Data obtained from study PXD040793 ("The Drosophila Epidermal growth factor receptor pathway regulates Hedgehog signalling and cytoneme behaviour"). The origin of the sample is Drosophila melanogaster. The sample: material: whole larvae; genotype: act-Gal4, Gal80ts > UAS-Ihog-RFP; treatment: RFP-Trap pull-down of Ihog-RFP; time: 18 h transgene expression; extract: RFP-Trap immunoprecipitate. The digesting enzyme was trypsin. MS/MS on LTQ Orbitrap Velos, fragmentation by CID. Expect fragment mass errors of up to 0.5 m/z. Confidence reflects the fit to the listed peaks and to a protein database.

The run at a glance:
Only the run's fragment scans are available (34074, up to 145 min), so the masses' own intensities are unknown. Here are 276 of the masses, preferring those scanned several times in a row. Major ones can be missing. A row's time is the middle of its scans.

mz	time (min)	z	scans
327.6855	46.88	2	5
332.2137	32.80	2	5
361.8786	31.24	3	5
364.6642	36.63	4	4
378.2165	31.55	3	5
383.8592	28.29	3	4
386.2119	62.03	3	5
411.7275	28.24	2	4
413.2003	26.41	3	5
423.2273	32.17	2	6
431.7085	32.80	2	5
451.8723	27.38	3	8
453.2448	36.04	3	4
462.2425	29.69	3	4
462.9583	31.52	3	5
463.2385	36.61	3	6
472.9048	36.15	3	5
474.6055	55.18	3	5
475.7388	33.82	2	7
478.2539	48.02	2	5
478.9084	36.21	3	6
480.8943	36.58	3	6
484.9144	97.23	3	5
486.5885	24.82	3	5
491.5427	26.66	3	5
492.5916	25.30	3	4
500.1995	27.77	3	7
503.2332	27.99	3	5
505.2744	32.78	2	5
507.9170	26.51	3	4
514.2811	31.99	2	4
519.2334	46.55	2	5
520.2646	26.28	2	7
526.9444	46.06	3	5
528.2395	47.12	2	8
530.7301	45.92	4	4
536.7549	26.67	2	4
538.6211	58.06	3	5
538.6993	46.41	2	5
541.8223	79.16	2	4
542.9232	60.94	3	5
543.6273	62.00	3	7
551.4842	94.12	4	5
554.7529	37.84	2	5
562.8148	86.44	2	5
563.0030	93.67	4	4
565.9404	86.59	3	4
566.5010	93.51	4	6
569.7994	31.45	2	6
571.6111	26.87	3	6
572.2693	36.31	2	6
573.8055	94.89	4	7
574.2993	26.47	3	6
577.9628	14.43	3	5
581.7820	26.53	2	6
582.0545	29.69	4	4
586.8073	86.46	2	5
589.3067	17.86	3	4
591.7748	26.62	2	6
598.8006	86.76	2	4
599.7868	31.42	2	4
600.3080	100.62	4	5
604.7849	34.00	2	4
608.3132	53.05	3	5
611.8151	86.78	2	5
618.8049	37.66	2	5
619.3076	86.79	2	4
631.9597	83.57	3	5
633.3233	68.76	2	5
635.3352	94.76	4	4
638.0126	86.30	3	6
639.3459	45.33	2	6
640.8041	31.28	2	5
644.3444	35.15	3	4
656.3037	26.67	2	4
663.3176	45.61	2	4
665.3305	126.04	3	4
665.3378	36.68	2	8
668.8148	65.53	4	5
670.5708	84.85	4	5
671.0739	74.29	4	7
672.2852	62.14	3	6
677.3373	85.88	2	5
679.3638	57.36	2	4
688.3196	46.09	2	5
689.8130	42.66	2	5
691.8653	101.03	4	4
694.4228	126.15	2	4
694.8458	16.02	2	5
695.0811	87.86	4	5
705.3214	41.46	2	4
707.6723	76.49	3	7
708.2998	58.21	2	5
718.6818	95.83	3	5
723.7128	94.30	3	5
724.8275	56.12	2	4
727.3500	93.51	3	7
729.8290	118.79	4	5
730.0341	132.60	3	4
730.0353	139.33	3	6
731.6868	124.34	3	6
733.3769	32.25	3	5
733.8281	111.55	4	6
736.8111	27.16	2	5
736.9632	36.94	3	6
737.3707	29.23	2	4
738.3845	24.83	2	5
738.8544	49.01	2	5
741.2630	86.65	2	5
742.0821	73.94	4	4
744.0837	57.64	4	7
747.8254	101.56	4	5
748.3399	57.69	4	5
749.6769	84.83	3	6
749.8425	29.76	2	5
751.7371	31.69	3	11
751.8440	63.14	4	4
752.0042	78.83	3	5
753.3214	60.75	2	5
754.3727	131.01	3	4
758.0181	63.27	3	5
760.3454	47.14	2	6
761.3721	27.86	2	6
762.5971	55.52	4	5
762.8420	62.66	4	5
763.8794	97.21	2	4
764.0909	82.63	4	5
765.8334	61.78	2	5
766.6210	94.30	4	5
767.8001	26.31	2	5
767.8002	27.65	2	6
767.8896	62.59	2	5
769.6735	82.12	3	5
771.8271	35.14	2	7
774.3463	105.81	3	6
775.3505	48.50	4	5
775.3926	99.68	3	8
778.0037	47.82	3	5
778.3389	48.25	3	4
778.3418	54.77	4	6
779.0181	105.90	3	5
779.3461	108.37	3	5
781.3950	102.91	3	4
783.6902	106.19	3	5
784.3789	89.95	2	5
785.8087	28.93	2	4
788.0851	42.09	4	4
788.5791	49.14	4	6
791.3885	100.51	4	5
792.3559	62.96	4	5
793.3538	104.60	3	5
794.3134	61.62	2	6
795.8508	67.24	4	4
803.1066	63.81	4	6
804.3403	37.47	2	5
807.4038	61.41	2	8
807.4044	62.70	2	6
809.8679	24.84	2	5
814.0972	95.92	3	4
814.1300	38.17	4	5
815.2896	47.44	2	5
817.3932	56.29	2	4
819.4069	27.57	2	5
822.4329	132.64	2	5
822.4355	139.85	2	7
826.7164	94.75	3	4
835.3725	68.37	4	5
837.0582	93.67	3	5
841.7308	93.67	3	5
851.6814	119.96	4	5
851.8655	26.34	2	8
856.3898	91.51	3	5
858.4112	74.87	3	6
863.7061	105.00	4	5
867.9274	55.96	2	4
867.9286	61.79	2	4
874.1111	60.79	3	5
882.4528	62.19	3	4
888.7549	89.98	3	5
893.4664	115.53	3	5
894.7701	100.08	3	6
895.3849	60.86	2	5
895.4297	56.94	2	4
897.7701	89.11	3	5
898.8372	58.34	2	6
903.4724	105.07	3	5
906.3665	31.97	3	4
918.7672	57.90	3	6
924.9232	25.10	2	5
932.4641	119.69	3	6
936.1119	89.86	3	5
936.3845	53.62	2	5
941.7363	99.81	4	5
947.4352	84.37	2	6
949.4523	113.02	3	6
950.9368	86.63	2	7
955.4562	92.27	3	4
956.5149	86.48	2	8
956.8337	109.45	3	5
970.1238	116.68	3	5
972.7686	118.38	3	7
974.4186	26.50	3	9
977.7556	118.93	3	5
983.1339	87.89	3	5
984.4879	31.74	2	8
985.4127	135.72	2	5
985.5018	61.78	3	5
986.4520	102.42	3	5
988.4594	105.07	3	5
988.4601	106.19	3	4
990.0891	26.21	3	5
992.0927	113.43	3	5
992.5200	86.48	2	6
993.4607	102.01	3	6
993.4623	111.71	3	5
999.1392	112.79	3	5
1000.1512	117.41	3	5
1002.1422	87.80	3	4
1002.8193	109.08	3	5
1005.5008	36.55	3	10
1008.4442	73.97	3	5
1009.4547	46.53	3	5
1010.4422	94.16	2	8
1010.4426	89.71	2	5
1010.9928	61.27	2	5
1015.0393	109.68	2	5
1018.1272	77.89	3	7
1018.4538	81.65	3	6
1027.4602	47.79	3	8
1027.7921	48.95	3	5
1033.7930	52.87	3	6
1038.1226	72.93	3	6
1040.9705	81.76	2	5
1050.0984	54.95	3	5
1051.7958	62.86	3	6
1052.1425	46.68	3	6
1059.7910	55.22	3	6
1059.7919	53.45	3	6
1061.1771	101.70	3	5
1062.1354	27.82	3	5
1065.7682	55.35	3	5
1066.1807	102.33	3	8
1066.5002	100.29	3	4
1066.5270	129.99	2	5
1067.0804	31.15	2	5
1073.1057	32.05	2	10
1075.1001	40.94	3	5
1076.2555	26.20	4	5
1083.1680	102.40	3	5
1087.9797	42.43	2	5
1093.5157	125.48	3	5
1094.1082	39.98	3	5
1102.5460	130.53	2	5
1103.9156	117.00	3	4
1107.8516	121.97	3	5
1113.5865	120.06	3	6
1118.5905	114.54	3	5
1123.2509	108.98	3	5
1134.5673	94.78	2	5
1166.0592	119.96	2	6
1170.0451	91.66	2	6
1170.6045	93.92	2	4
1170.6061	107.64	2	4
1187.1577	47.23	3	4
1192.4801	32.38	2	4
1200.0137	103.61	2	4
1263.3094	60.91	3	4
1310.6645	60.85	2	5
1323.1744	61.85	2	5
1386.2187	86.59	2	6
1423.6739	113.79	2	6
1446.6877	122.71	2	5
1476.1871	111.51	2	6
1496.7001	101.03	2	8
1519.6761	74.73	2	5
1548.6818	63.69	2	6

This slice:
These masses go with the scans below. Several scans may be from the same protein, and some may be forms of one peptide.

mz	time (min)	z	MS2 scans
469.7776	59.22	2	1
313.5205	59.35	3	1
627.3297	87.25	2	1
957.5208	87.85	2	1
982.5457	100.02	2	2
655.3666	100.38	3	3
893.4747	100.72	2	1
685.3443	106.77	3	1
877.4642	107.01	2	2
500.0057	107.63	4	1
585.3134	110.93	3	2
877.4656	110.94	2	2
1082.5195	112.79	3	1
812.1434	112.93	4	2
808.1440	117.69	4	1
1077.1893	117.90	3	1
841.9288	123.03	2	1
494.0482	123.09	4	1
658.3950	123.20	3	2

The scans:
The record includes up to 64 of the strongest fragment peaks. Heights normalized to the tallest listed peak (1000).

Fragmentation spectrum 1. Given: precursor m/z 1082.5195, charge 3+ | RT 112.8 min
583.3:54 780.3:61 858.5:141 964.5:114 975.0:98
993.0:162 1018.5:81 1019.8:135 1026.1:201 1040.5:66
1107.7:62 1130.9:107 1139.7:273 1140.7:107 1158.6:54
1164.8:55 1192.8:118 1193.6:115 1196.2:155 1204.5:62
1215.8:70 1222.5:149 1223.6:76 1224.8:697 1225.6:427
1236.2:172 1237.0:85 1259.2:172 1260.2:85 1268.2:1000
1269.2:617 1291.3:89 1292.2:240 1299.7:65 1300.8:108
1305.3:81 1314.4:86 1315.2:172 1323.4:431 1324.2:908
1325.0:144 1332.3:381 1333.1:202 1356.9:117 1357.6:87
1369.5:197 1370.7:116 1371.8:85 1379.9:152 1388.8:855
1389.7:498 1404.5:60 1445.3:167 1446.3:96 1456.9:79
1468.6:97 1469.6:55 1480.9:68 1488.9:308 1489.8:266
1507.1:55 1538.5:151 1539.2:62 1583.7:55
Call: AVVSLLQSGIEAEHEVDVFGM(+15.99)C(+57.02)PTHTSTSK 0.99
Marked peaks: b6+ 583.3; y8+ 858.5; y17++ 975.0; y27+++ 993.0; y9+ 1018.5; y28+++ 1026.1; y20++ 1139.7; y21++ 1196.2; y11-H2O+ 1204.5; y22-H2O++ 1215.8; y11+ 1222.5; y11+ isotope 1223.6; y22++ 1224.8; y23-H2O++ 1259.2; y23++ 1268.2; y24++ 1332.3; y12+ 1369.5; y12+ isotope 1370.7; y25++ 1388.8; y26++ 1445.3; y13+ 1468.6; y13+ isotope 1469.6; y27++ 1488.9; b28++ 1507.1; y28++ 1538.5; y14+ 1583.7

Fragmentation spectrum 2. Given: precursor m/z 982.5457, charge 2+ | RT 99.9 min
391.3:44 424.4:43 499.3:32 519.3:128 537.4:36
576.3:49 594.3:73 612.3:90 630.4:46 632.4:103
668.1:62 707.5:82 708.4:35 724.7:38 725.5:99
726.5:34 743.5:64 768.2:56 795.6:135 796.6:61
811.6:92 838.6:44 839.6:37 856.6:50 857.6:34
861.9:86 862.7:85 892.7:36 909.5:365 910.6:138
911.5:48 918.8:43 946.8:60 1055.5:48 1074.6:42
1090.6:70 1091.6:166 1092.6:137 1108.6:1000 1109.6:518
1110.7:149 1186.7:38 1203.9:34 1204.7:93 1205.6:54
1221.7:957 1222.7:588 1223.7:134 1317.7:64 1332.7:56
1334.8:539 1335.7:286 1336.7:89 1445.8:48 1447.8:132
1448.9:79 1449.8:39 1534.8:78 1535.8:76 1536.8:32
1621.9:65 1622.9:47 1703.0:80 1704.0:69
Call: AGITSSLLLQANYIKESR 0.99
Marked peaks: y3+ 391.3; b6-H2O+ 499.3; y4+ 519.3; b7-H2O+ 612.3; b7+ 630.4; y5+ 632.4; y11++ 668.1; y12++ 724.7; b8-H2O+ 725.5; b8-H2O+ isotope 726.5; b8+ 743.5; y13++ 768.2; y6+ 795.6; y6+ isotope 796.6; y14++ 811.6; b9-H2O+ 838.6; b9+ 856.6; b9+ isotope 857.6; y15++ 861.9; y7+ 909.5; y7+ isotope 910.6; b11+ 1055.5; y9-H2O+ 1090.6; y9-NH3+ 1091.6; y9-NH3+ isotope 1092.6; y9+ 1108.6; y9+ isotope 1109.6; y10-NH3+ 1204.7; y10-NH3+ isotope 1205.6; y10+ 1221.7; y10+ isotope 1222.7; y11-NH3+ 1317.7; b13+ 1332.7; y11+ 1334.8; y11+ isotope 1335.7; b14+ 1445.8; y12+ 1447.8; y12+ isotope 1448.9; y13+ 1534.8; y13+ isotope 1535.8; y14+ 1621.9; y14+ isotope 1622.9; b16+ 1703.0; b16+ isotope 1704.0

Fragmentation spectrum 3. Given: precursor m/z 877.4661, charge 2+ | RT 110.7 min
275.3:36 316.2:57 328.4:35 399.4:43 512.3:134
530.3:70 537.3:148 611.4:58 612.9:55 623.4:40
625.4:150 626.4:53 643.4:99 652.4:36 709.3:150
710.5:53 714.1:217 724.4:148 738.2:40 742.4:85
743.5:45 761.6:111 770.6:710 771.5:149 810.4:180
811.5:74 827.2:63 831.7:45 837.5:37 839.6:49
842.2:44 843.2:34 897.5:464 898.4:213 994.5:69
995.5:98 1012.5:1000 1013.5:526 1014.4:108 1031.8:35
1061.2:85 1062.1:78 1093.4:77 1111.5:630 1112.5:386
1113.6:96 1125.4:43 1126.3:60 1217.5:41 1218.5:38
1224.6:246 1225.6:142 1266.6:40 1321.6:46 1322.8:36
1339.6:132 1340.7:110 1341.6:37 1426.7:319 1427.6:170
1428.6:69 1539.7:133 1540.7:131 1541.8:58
Call: TILSDLVDSTGDYVKK 0.99
Marked peaks: y2+ 275.3; b5-H2O+ 512.3; b5+ 530.3; y4+ 537.3; y11++ 612.9; b6-H2O+ 625.4; b6-H2O+ isotope 626.4; b6+ 643.4; y5+ 652.4; y6+ 709.3; y6+ isotope 710.5; y13++ 714.1; b7-H2O+ 724.4; b7+ 742.4; b7+ isotope 743.5; y14++ 770.6; y7+ 810.4; y7+ isotope 811.5; y8+ 897.5; y8+ isotope 898.4; y9-H2O+ 994.5; y9-NH3+ 995.5; y9+ 1012.5; y9+ isotope 1013.5; y10+ 1111.5; y10+ isotope 1112.5; b12+ 1217.5; b12+ isotope 1218.5; y11+ 1224.6; y11+ isotope 1225.6; y12-H2O+ 1321.6; y12-H2O+ isotope 1322.8; y12+ 1339.6; y12+ isotope 1340.7; y13+ 1426.7; y13+ isotope 1427.6; y14+ 1539.7; y14+ isotope 1540.7

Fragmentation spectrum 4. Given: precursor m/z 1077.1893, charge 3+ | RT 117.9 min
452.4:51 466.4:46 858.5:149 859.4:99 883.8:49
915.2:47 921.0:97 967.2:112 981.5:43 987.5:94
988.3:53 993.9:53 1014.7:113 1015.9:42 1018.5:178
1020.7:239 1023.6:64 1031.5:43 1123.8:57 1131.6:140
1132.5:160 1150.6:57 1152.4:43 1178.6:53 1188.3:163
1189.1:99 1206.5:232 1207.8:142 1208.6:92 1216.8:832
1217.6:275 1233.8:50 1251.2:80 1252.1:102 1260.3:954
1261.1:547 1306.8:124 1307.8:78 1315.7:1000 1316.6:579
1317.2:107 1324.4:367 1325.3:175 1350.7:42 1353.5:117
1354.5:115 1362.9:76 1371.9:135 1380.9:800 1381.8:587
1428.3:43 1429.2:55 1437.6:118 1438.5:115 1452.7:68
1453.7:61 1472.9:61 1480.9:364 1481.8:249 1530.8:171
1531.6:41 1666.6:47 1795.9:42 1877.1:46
Relative to scan 1, this peptide measures about 15.99 Da lighter. The peaks in common include scan 1's y8+ and y9+. Shifted by that mass, divided by the ion's charge: that scan's y11+ to 1206.5, y12+ to 1353.5, y13+ to 1452.7, y17++ to 967.2, y20++ to 1131.6.
Call: AVVSLLQSGIEAEHEVDVFGMC(+57.02)PTHTSTSK 0.99
Marked peaks: b5-H2O+ 452.4; y8+ 858.5; y8+ isotope 859.4; y25+++ 921.0; y17++ 967.2; y27+++ 987.5; y28-H2O+++ 1014.7; y9+ 1018.5; y28+++ 1020.7; y18++ 1031.5; y20++ 1131.6; y10-NH3+ 1132.5; b12-H2O+ 1150.6; y21++ 1188.3; y11+ 1206.5; y22++ 1216.8; y23-H2O++ 1251.2; y23++ 1260.3; y24++ 1324.4; y12+ 1353.5; y12+ isotope 1354.5; y25-H2O++ 1371.9; y25++ 1380.9; y26-H2O++ 1428.3; y26++ 1437.6; y13+ 1452.7; y13+ isotope 1453.7; y27++ 1480.9; y15+ 1666.6; y16+ 1795.9; b18+ 1877.1

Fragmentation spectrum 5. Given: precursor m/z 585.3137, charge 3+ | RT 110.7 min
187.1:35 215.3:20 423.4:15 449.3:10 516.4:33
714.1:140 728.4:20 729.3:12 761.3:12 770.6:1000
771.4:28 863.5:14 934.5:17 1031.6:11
Call: TILSDLVDSTGDYVKK 0.60; alternatively other 0.40
Marked peaks: a2+ 187.1; y13++ 714.1; y14++ 770.6

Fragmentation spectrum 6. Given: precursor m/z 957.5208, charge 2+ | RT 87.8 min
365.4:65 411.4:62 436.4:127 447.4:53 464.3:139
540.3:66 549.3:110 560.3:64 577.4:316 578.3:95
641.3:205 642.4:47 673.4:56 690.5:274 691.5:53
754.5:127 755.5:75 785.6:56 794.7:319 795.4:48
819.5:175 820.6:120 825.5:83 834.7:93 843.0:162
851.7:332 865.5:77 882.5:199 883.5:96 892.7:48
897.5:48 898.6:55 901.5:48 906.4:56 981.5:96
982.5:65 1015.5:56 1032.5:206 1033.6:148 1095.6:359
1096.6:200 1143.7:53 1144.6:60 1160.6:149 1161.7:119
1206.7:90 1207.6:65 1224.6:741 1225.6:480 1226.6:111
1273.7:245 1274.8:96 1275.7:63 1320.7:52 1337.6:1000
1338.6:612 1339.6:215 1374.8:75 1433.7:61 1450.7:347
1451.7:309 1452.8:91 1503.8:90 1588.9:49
Call: IVNHLIENVQLTETYK 0.99
Marked peaks: y3+ 411.4; a4+ 436.4; b4+ 464.3; y4+ 540.3; a5+ 549.3; b5-NH3+ 560.3; b5+ 577.4; b5+ isotope 578.3; y5+ 641.3; y5+ isotope 642.4; b6-NH3+ 673.4; b6+ 690.5; b6+ isotope 691.5; y6+ 754.5; y6+ isotope 755.5; y13++ 794.7; b7+ 819.5; y14++ 851.7; y7-NH3+ 865.5; y7+ 882.5; y7+ isotope 883.5; y8+ 981.5; y8+ isotope 982.5; b9-NH3+ 1015.5; b9+ 1032.5; b9+ isotope 1033.6; y9+ 1095.6; y9+ isotope 1096.6; b10-NH3+ 1143.7; b10+ 1160.6; b10+ isotope 1161.7; y10-H2O+ 1206.7; y10+ 1224.6; y10+ isotope 1225.6; b11+ 1273.7; b11+ isotope 1274.8; y11-NH3+ 1320.7; y11+ 1337.6; y11+ isotope 1338.6; b12+ 1374.8; y12-NH3+ 1433.7; y12+ 1450.7; y12+ isotope 1451.7; b13+ 1503.8

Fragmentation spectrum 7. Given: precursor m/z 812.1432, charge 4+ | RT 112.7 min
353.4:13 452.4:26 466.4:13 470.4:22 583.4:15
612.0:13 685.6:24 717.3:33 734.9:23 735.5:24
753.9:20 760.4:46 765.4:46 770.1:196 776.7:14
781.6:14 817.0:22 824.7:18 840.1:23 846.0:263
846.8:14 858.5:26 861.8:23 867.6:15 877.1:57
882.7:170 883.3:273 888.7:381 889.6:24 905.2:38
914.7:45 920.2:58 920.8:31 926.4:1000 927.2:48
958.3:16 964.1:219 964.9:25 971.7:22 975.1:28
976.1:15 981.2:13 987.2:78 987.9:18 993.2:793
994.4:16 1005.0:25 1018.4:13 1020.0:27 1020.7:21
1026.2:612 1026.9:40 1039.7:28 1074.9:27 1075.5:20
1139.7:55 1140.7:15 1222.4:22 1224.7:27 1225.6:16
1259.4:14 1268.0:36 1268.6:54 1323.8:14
The same neutral mass as scan 1, at another charge and at about the same time. Recurring here: scan 1's y8+, y11+, y17++, y20++, y22++, y23++, y27+++ and y28+++.
Call: AVVSLLQSGIEAEHEVDVFGM(+15.99)C(+57.02)PTHTSTSK 0.99
Marked peaks: b5+ 470.4; y13++ 734.9; y23+++ 846.0; y8+ 858.5; y24-H2O+++ 882.7; y24+++ 888.7; y25+++ 926.4; y26+++ 964.1; y17++ 975.1; y27+++ 993.2; y28+++ 1026.2; y18++ 1039.7; y19++ 1074.9; y20++ 1139.7; y11+ 1222.4; y22++ 1224.7; y23++ 1268.0

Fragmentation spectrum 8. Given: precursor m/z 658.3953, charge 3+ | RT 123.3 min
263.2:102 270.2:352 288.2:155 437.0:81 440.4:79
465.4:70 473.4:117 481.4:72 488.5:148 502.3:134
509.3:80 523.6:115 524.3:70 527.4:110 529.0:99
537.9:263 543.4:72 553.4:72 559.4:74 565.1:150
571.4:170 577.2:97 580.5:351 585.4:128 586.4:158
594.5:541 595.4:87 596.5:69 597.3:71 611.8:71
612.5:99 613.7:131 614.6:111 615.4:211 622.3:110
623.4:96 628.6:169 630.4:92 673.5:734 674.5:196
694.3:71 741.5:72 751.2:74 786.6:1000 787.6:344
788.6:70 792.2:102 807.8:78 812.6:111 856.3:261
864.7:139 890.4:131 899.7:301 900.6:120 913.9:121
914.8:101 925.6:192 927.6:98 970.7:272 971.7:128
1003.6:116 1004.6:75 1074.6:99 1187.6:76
Call: FDEKEKLLAILSLNIVK 0.99
Marked peaks: b2+ 263.2; y4+ 473.4; b4-H2O+ or b8++ 502.3; b9-H2O++ 529.0; b9++ 537.9; b10-H2O++ 585.4; y5+ 586.4; b10++ 594.5; y6+ 673.5; y6+ isotope 674.5; b13++ 751.2; y7+ 786.6; y7+ isotope 787.6; y15++ 856.3; b15++ 864.7; b7+ 890.4; y8+ 899.7; y8+ isotope 900.6; y16++ or b16++ 913.9; y9+ 970.7; y9+ isotope 971.7; b8+ 1003.6; b8+ isotope 1004.6; b9+ 1074.6; b10+ 1187.6

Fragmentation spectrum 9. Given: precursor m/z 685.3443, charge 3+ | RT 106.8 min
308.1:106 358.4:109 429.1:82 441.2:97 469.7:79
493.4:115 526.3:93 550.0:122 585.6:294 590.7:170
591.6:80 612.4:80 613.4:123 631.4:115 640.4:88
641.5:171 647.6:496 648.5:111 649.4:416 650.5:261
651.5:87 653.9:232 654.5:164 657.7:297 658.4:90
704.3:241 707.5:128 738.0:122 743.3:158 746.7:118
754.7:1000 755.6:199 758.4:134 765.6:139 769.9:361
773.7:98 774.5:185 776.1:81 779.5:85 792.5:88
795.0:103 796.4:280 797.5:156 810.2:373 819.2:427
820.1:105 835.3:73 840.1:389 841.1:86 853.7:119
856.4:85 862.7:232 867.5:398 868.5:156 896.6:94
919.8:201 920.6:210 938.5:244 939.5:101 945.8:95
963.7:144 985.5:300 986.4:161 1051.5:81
Call: QSDSETLLELAAFPH(+57.02)PNK 0.70; alternatively other 0.30
Marked peaks: y9++ 526.3; y10++ 590.7; y11++ 647.6; y5+ 649.4; y12++ 704.3; y13++ 754.7; y6+ 796.4; y6+ isotope 797.5; y14++ 819.2; b15-H2O++ 840.1; b8-H2O+ 856.4; y15++ 862.7; y7+ 867.5; y7+ isotope 868.5; y8+ 938.5; y8+ isotope 939.5; y17++ 963.7; y9+ 1051.5

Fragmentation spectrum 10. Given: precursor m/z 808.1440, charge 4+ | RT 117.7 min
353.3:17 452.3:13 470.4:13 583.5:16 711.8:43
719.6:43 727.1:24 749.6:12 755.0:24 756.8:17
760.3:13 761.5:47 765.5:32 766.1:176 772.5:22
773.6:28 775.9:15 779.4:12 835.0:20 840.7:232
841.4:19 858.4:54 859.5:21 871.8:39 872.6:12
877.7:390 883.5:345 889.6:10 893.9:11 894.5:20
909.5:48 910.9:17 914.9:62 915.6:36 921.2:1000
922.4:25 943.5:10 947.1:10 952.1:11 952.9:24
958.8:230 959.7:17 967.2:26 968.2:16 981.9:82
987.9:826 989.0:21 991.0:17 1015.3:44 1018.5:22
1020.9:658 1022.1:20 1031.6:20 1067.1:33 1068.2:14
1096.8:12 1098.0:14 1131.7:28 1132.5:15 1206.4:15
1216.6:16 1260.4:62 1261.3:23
The same neutral mass as scan 4, at another charge and at about the same time. The peaks in common include that scan's y8+, y9+, y17++, y23++, y25+++, y27+++ and y28+++.
Call: AVVSLLQSGIEAEHEVDVFGMC(+57.02)PTHTSTSK 0.99
Marked peaks: y13++ 727.1; y20+++ 755.0; y7+ 761.5; b15-H2O++ 773.6; y23+++ 840.7; y8+ 858.4; y8+ isotope 859.5; y24+++ 883.5; y25+++ 921.2; y26+++ or y17-NH3++ 958.8; y17++ 967.2; y27-H2O+++ or y27-NH3+++ 981.9; y27+++ 987.9; y9+ 1018.5; y28+++ 1020.9; y19++ 1067.1; y23++ 1260.4

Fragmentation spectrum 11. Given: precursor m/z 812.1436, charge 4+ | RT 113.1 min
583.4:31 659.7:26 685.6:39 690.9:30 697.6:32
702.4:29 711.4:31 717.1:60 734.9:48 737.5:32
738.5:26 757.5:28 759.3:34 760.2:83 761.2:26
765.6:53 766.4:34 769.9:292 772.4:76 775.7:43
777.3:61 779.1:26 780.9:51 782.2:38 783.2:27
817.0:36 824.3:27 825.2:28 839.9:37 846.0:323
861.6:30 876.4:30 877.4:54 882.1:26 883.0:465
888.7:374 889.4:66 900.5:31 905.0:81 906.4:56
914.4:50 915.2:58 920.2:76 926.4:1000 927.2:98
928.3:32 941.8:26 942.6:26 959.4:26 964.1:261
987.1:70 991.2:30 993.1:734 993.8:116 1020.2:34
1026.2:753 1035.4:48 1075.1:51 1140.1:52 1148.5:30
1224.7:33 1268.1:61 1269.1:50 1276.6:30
Same precursor as scan 7 and at about the same time. Recurring here: scan 7's y23+++, y24+++, y25+++, y26+++, y27+++ and y28+++.
Call: AVVSLLQSGIEAEHEVDVFGM(+15.99)C(+57.02)PTHTSTSK 0.98
Marked peaks: b7+ 711.4; y20+++ 760.2; y23+++ 846.0; y24+++ 888.7; y25+++ 926.4; y26+++ 964.1; y27+++ 993.1; y28+++ 1026.2

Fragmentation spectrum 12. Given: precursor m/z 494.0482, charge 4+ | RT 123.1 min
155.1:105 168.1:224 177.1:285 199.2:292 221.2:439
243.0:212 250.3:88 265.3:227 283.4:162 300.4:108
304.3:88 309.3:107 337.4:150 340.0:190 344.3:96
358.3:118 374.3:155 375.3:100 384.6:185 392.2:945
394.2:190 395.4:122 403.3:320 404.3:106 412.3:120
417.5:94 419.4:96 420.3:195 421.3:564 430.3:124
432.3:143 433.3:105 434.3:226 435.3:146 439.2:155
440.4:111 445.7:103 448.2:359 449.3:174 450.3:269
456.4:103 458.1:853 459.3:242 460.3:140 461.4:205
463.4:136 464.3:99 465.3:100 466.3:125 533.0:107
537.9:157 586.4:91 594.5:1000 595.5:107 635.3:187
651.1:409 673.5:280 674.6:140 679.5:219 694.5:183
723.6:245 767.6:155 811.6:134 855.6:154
Same neutral mass as scan 8, at another charge and at about the same time. The peaks in common include that scan's b9++, b10++, y5+ and y6+.
Call: FDEKEKLLAILSLNIVK 0.90
Marked peaks: b3+ 392.2; y8++ 450.3; b9++ 537.9; y5+ 586.4; b10++ 594.5; b11++ 651.1; y6+ 673.5; y6+ isotope 674.6; b12++ 694.5

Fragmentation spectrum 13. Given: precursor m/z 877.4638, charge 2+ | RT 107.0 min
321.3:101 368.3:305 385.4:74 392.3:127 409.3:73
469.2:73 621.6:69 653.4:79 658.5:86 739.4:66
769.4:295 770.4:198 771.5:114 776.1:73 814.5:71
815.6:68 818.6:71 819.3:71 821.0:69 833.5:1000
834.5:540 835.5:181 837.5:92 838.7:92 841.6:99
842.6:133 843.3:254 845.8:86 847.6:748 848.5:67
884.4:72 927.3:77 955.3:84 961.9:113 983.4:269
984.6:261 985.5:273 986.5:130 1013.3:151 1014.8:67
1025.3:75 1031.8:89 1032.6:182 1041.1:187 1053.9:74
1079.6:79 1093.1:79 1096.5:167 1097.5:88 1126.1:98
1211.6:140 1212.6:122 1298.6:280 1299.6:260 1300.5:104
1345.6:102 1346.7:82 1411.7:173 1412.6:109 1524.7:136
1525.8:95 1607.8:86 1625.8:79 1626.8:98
Call: KTILSDLVDSTGDYVK 0.99
Marked peaks: y3+ 409.3; b6+ 658.5; y7+ 769.4; y8+ 884.4; y9+ 983.4; b9+ 985.5; b9+ isotope 986.5; y10-NH3+ 1079.6; y10+ 1096.5; y10+ isotope 1097.5; y11+ 1211.6; y12+ 1298.6; y12+ isotope 1299.6; b13+ 1345.6; b13+ isotope 1346.7; y13+ 1411.7; y13+ isotope 1412.6; y14+ 1524.7; y14+ isotope 1525.8; b15+ 1607.8; y15+ 1625.8; y15+ isotope 1626.8

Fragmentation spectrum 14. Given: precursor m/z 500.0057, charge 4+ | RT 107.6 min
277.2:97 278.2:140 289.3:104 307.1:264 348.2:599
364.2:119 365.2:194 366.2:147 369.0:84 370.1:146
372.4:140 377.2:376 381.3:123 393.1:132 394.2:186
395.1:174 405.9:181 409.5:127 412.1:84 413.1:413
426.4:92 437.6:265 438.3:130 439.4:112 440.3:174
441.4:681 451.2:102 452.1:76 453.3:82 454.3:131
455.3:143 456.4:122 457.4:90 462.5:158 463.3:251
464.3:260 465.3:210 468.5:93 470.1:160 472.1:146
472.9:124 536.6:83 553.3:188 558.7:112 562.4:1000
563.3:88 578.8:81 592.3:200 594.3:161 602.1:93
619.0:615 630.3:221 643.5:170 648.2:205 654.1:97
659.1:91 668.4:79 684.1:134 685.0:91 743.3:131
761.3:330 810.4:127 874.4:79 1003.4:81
Call: QSDSETLLELAAFPHPNK 0.98
Marked peaks: y11+++ 413.1; y8++ 441.4; b10++ 558.7; y10++ 562.4; y5+ 592.3; b11++ 594.3; y11++ 619.0; b6+ 648.2; b7+ 761.3; y7+ 810.4; b8+ 874.4; b9+ 1003.4

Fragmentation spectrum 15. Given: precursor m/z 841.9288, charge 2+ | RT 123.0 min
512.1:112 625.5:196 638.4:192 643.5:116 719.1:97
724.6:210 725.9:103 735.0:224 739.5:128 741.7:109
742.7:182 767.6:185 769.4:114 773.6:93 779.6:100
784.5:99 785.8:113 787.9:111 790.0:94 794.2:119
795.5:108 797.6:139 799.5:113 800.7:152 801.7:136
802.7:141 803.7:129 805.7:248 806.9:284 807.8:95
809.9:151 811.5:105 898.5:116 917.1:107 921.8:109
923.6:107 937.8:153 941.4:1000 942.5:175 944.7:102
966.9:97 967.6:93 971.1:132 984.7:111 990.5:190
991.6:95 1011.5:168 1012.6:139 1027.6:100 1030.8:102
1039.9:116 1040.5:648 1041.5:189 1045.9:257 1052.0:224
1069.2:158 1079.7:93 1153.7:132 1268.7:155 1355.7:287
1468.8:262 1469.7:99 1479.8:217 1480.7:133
Against scan 3, this peptide measures about 71.07 Da lighter. Recurring here: scan 3's b6+ and b7+. Moved by the same mass: scan 3's y6+ to 638.4 (y5+ here), y7+ to 739.5 (y6+ here), y9+ to 941.4 (y8+ here), y10+ to 1040.5 (y9+ here), y11+ to 1153.7 (y10+ here).
Call: TILSDLVDSTGD(+57.02)YVK 0.65; alternatively other 0.35
Marked peaks: b6-H2O+ 625.5; y5+ 638.4; b6+ 643.5; b7-H2O+ 724.6; y13++ 735.0; y6+ 739.5; b7+ 742.7; y8+ 941.4; y8+ isotope 942.5; b9+ 944.7; b10-H2O+ 1027.6; y9+ 1040.5; y9+ isotope 1041.5; y10+ 1153.7; y11+ 1268.7; y12+ 1355.7; y13+ 1468.8; y13+ isotope 1469.7

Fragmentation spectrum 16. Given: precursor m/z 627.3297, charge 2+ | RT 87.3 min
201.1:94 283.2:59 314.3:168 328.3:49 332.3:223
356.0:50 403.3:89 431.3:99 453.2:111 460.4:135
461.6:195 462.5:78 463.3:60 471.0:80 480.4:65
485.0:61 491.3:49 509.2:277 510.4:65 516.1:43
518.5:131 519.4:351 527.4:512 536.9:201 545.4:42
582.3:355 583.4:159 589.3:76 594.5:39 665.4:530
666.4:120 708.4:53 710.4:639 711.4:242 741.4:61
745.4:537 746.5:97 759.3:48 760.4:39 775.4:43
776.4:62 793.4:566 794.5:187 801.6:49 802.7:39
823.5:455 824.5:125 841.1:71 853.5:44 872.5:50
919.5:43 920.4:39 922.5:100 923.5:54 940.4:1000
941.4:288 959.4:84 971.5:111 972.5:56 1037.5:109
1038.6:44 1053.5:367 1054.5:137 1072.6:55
Call: SLIFQRPETY 0.99
Marked peaks: b2+ 201.1; y2+ 283.2; b3+ 314.3; y7++ 471.0; y4-H2O+ 491.3; y4+ 509.2; y8++ 527.4; b9++ 536.9; b5+ 589.3; y5+ 665.4; y5+ isotope 666.4; b6+ 745.4; b6+ isotope 746.5; y6-H2O+ 775.4; y6-NH3+ 776.4; y6+ 793.4; y6+ isotope 794.5; y7-H2O+ 922.5; y7+ 940.4; y7+ isotope 941.4; b8+ 971.5; b8+ isotope 972.5; y8+ 1053.5; y8+ isotope 1054.5; b9+ 1072.6

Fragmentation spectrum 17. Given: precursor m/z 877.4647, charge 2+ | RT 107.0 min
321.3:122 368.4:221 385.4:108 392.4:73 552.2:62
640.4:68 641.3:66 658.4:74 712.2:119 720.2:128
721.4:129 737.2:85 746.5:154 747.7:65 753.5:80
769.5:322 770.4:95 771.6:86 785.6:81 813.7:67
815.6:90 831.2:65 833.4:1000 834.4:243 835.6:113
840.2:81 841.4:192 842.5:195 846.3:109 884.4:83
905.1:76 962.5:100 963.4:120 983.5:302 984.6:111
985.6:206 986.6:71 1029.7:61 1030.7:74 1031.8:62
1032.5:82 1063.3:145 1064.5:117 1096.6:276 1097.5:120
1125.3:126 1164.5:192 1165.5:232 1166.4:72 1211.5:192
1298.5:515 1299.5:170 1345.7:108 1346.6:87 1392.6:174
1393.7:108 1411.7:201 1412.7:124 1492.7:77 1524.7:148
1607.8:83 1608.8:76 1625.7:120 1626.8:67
Same precursor as scan 13 and at about the same time. The peaks in common include that scan's y8+, y9+, y10+, y11+, y12+, y13+, y14+ and y15+.
Call: KTILSDLVDSTGDYVK 0.99
Marked peaks: b6-H2O+ 640.4; b6+ 658.4; b7-H2O+ 753.5; y7+ 769.5; y7+ isotope 770.4; y15++ 813.7; a8+ 842.5; y8+ 884.4; y9+ 983.5; y9+ isotope 984.6; b9+ 985.6; b9+ isotope 986.6; y10+ 1096.6; y10+ isotope 1097.5; y11+ 1211.5; y12+ 1298.5; y12+ isotope 1299.5; b13+ 1345.7; b13+ isotope 1346.6; y13+ 1411.7; y13+ isotope 1412.7; y14+ 1524.7; b15+ 1607.8; y15+ 1625.7; y15+ isotope 1626.8

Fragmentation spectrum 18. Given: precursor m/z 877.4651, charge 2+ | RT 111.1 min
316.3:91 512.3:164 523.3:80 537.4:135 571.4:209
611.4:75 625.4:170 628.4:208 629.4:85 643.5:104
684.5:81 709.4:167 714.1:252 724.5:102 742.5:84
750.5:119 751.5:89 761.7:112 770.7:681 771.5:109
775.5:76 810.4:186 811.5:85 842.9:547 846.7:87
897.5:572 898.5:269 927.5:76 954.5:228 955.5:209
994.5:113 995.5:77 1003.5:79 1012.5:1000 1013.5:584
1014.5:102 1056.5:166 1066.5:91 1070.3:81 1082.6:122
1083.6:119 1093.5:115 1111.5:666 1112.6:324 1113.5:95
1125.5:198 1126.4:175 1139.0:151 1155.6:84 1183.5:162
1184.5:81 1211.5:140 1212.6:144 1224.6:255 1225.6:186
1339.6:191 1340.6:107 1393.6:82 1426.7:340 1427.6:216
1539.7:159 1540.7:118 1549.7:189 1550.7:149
Same precursor as scan 3 and at about the same time. Recurring here: scan 3's y9+, y10+, y11+, y12+, y13+, y13++, y14+ and y14++.
Call: TILSDLVDSTGDYVKK 0.99
Marked peaks: b5-H2O+ 512.3; y4+ 537.4; b6-H2O+ 625.4; b6+ 643.5; y6+ 709.4; y13++ 714.1; b7+ 742.5; y14++ 770.7; y7+ 810.4; y7+ isotope 811.5; y8+ 897.5; y8+ isotope 898.5; b9-NH3+ 927.5; y9+ 1012.5; y9+ isotope 1013.5; y10+ 1111.5; y10+ isotope 1112.6; y11+ 1224.6; y11+ isotope 1225.6; y12+ 1339.6; y12+ isotope 1340.6; y13+ 1426.7; y13+ isotope 1427.6; y14+ 1539.7; y14+ isotope 1540.7

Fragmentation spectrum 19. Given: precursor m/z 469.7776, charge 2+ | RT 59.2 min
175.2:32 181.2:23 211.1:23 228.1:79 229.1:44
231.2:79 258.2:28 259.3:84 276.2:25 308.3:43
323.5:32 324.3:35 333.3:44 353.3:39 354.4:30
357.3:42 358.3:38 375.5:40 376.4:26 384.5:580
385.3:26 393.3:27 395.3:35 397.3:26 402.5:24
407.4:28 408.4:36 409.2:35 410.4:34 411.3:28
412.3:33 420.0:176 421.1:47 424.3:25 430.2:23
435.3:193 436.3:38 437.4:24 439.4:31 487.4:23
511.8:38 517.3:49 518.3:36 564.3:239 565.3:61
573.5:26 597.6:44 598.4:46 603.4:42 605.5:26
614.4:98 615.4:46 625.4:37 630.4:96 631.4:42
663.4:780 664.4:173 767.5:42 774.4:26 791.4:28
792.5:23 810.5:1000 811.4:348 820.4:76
Call: KFVEFIR 0.99
Marked peaks: y1+ 175.2; b2-H2O+ 258.2; b2-NH3+ 259.3; b2+ 276.2; b3-H2O+ 357.3; y3+ 435.3; y3+ isotope 436.3; y4+ 564.3; y4+ isotope 565.3; y5+ 663.4; y5+ isotope 664.4; y6+ 810.5; y6+ isotope 811.4

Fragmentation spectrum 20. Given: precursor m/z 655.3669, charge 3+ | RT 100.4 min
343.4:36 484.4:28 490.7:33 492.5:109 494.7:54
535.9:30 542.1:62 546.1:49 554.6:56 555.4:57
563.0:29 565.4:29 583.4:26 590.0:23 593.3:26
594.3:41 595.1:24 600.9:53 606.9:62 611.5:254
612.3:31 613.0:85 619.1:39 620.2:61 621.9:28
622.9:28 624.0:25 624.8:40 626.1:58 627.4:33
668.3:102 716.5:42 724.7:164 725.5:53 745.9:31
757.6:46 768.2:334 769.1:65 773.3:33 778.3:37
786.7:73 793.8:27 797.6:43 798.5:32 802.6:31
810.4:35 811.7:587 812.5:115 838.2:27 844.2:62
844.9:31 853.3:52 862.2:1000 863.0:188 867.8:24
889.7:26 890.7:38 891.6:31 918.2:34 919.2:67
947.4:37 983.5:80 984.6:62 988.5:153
Same neutral mass as scan 2, in a different charge state and at about the same time. The peaks in common include scan 2's y11++, y12++, y13++, y14++ and y15++.
Call: AGITSSLLLQANYIKESR 0.99
Marked peaks: b10++ 492.5; y10++ 611.5; y16+++ 613.0; y11++ 668.3; y12++ 724.7; y13++ 768.2; y14++ 811.7; y15++ 862.2

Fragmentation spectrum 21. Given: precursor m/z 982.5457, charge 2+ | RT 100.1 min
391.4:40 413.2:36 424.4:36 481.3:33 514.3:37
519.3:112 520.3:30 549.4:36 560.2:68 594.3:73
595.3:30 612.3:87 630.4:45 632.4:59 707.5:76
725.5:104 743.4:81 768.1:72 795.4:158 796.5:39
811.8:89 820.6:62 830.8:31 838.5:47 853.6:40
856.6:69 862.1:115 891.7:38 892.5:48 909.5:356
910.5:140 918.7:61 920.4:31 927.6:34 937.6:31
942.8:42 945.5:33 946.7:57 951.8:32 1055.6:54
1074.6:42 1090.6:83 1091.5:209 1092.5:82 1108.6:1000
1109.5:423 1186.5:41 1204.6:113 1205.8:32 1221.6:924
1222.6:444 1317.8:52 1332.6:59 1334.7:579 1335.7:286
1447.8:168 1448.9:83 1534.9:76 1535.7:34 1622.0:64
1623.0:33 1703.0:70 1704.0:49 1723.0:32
The same precursor as scan 2 and at about the same time. The peaks in common include that scan's y10+, y11+, y12+, y13+, y13++, y14+, y14++ and y15++.
Call: AGITSSLLLQANYIKESR 0.98
Marked peaks: y4+ 519.3; y4+ isotope 520.3; b7-H2O+ 612.3; b7+ 630.4; y5+ 632.4; b8-H2O+ 725.5; b8+ 743.4; y13++ 768.1; y6+ 795.4; y6+ isotope 796.5; y14++ 811.8; b9-H2O+ 838.5; b9+ 856.6; y15++ 862.1; y7-NH3+ 892.5; y7+ 909.5; y7+ isotope 910.5; y16++ 918.7; b11+ 1055.6; y9-H2O+ 1090.6; y9-NH3+ 1091.5; y9-NH3+ isotope 1092.5; y9+ 1108.6; y9+ isotope 1109.5; y10-NH3+ 1204.6; y10-NH3+ isotope 1205.8; y10+ 1221.6; y10+ isotope 1222.6; b13+ 1332.6; y11+ 1334.7; y11+ isotope 1335.7; y12+ 1447.8; y12+ isotope 1448.9; y13+ 1534.9; y13+ isotope 1535.7; y14+ 1622.0; y14+ isotope 1623.0; b16+ 1703.0; b16+ isotope 1704.0; y15+ 1723.0

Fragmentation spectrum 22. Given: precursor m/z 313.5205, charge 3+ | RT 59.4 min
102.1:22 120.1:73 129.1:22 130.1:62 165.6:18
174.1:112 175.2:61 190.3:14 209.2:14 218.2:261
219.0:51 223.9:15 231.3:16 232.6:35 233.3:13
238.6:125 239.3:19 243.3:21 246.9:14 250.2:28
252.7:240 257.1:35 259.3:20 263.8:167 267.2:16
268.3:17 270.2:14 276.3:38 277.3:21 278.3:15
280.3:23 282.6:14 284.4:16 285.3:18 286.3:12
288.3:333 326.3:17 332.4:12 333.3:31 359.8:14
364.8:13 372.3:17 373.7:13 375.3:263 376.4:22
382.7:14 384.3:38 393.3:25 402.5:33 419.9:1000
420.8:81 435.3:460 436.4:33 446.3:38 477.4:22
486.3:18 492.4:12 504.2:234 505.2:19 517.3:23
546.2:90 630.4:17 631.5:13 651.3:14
Call: KFVEFIR 0.99
Marked peaks: F immonium 120.1; y3++ 218.2; b4++ 252.7; b2+ 276.3; y2+ 288.3; b3+ 375.3; b3+ isotope 376.4; y3+ 435.3; y3+ isotope 436.4; b4+ 504.2; b4+ isotope 505.2

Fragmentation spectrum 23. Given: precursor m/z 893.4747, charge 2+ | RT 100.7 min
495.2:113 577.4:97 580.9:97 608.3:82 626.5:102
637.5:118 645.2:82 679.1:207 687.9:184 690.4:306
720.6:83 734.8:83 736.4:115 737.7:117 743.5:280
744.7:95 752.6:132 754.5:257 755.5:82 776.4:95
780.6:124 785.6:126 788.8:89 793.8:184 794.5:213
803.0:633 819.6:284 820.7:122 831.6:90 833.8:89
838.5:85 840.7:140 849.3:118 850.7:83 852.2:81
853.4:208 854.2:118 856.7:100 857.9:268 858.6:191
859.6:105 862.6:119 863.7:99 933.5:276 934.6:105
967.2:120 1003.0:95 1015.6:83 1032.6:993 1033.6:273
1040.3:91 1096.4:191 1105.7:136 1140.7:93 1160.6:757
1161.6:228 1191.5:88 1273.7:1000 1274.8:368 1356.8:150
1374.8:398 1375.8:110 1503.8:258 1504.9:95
Relative to scan 6, this peptide measures about 128.09 Da lighter. Recurring here: that scan's b5+, b6+, b7+, b9+, b10+, b11+, b12+ and b13+. Moved by the same mass: that scan's y7+ to 754.5 (y6+ here), y8+ to 853.4 (y7+ here), y10+ to 1096.4 (y9+ here).
Call: IVNHLIENVQLTETY 0.99
Marked peaks: b5+ 577.4; y5-H2O+ 608.3; b6+ 690.4; y6-H2O+ 736.4; y6+ 754.5; y6+ isotope 755.5; b14++ 803.0; b7+ 819.6; b7+ isotope 820.7; y7+ 853.4; y7+ isotope 854.2; b8+ 933.5; b8+ isotope 934.6; b9+ 1032.6; b9+ isotope 1033.6; y9+ 1096.4; b10+ 1160.6; b10+ isotope 1161.6; b11+ 1273.7; b11+ isotope 1274.8; b12-H2O+ 1356.8; b12+ 1374.8; b12+ isotope 1375.8; b13+ 1503.8; b13+ isotope 1504.9

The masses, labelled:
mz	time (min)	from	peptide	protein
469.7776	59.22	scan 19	KFVEFIR	apolpp
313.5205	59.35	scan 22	KFVEFIR	apolpp
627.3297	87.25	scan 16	SLIFQRPETY	apolpp
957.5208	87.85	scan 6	IVNHLIENVQLTETYK	apolpp
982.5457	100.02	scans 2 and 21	AGITSSLLLQANYIKESR	apolpp
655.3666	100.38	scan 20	AGITSSLLLQANYIKESR	apolpp
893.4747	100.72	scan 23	IVNHLIENVQLTETY	apolpp
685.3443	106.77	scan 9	QSDSETLLELAAFPH(+57.02)PNK (uncertain)	apolpp, if the peptide is right
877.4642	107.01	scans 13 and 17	KTILSDLVDSTGDYVK	apolpp
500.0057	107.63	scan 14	QSDSETLLELAAFPHPNK	apolpp
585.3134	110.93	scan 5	TILSDLVDSTGDYVKK (uncertain)	apolpp, if the peptide is right
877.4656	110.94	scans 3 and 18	TILSDLVDSTGDYVKK	apolpp
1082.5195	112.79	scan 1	AVVSLLQSGIEAEHEVDVFGM(+15.99)C(+57.02)PTHTSTSK	apolpp
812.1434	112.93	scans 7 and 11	AVVSLLQSGIEAEHEVDVFGM(+15.99)C(+57.02)PTHTSTSK	apolpp
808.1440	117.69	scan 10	AVVSLLQSGIEAEHEVDVFGMC(+57.02)PTHTSTSK	apolpp
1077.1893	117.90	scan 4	AVVSLLQSGIEAEHEVDVFGMC(+57.02)PTHTSTSK	apolpp
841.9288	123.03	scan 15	TILSDLVDSTGD(+57.02)YVK (uncertain)	apolpp, if the peptide is right
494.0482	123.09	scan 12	FDEKEKLLAILSLNIVK	apolpp
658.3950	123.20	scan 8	FDEKEKLLAILSLNIVK	apolpp

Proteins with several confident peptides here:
- Scans 1, 2, 3, 4, 6, 7, 8, 10, 11, 12, 13, 14, 16, 17, 18, 19, 20, 21, 22 and 23: 10 peptides of Apolipophorins (apolpp, Q9V496). These scans cover residues 147-176, 211-244, 284-293, 302-318, 323-329, 333-350 and 380-396 of its 3351 residues. Scans 5, 9 and 15 may belong here too.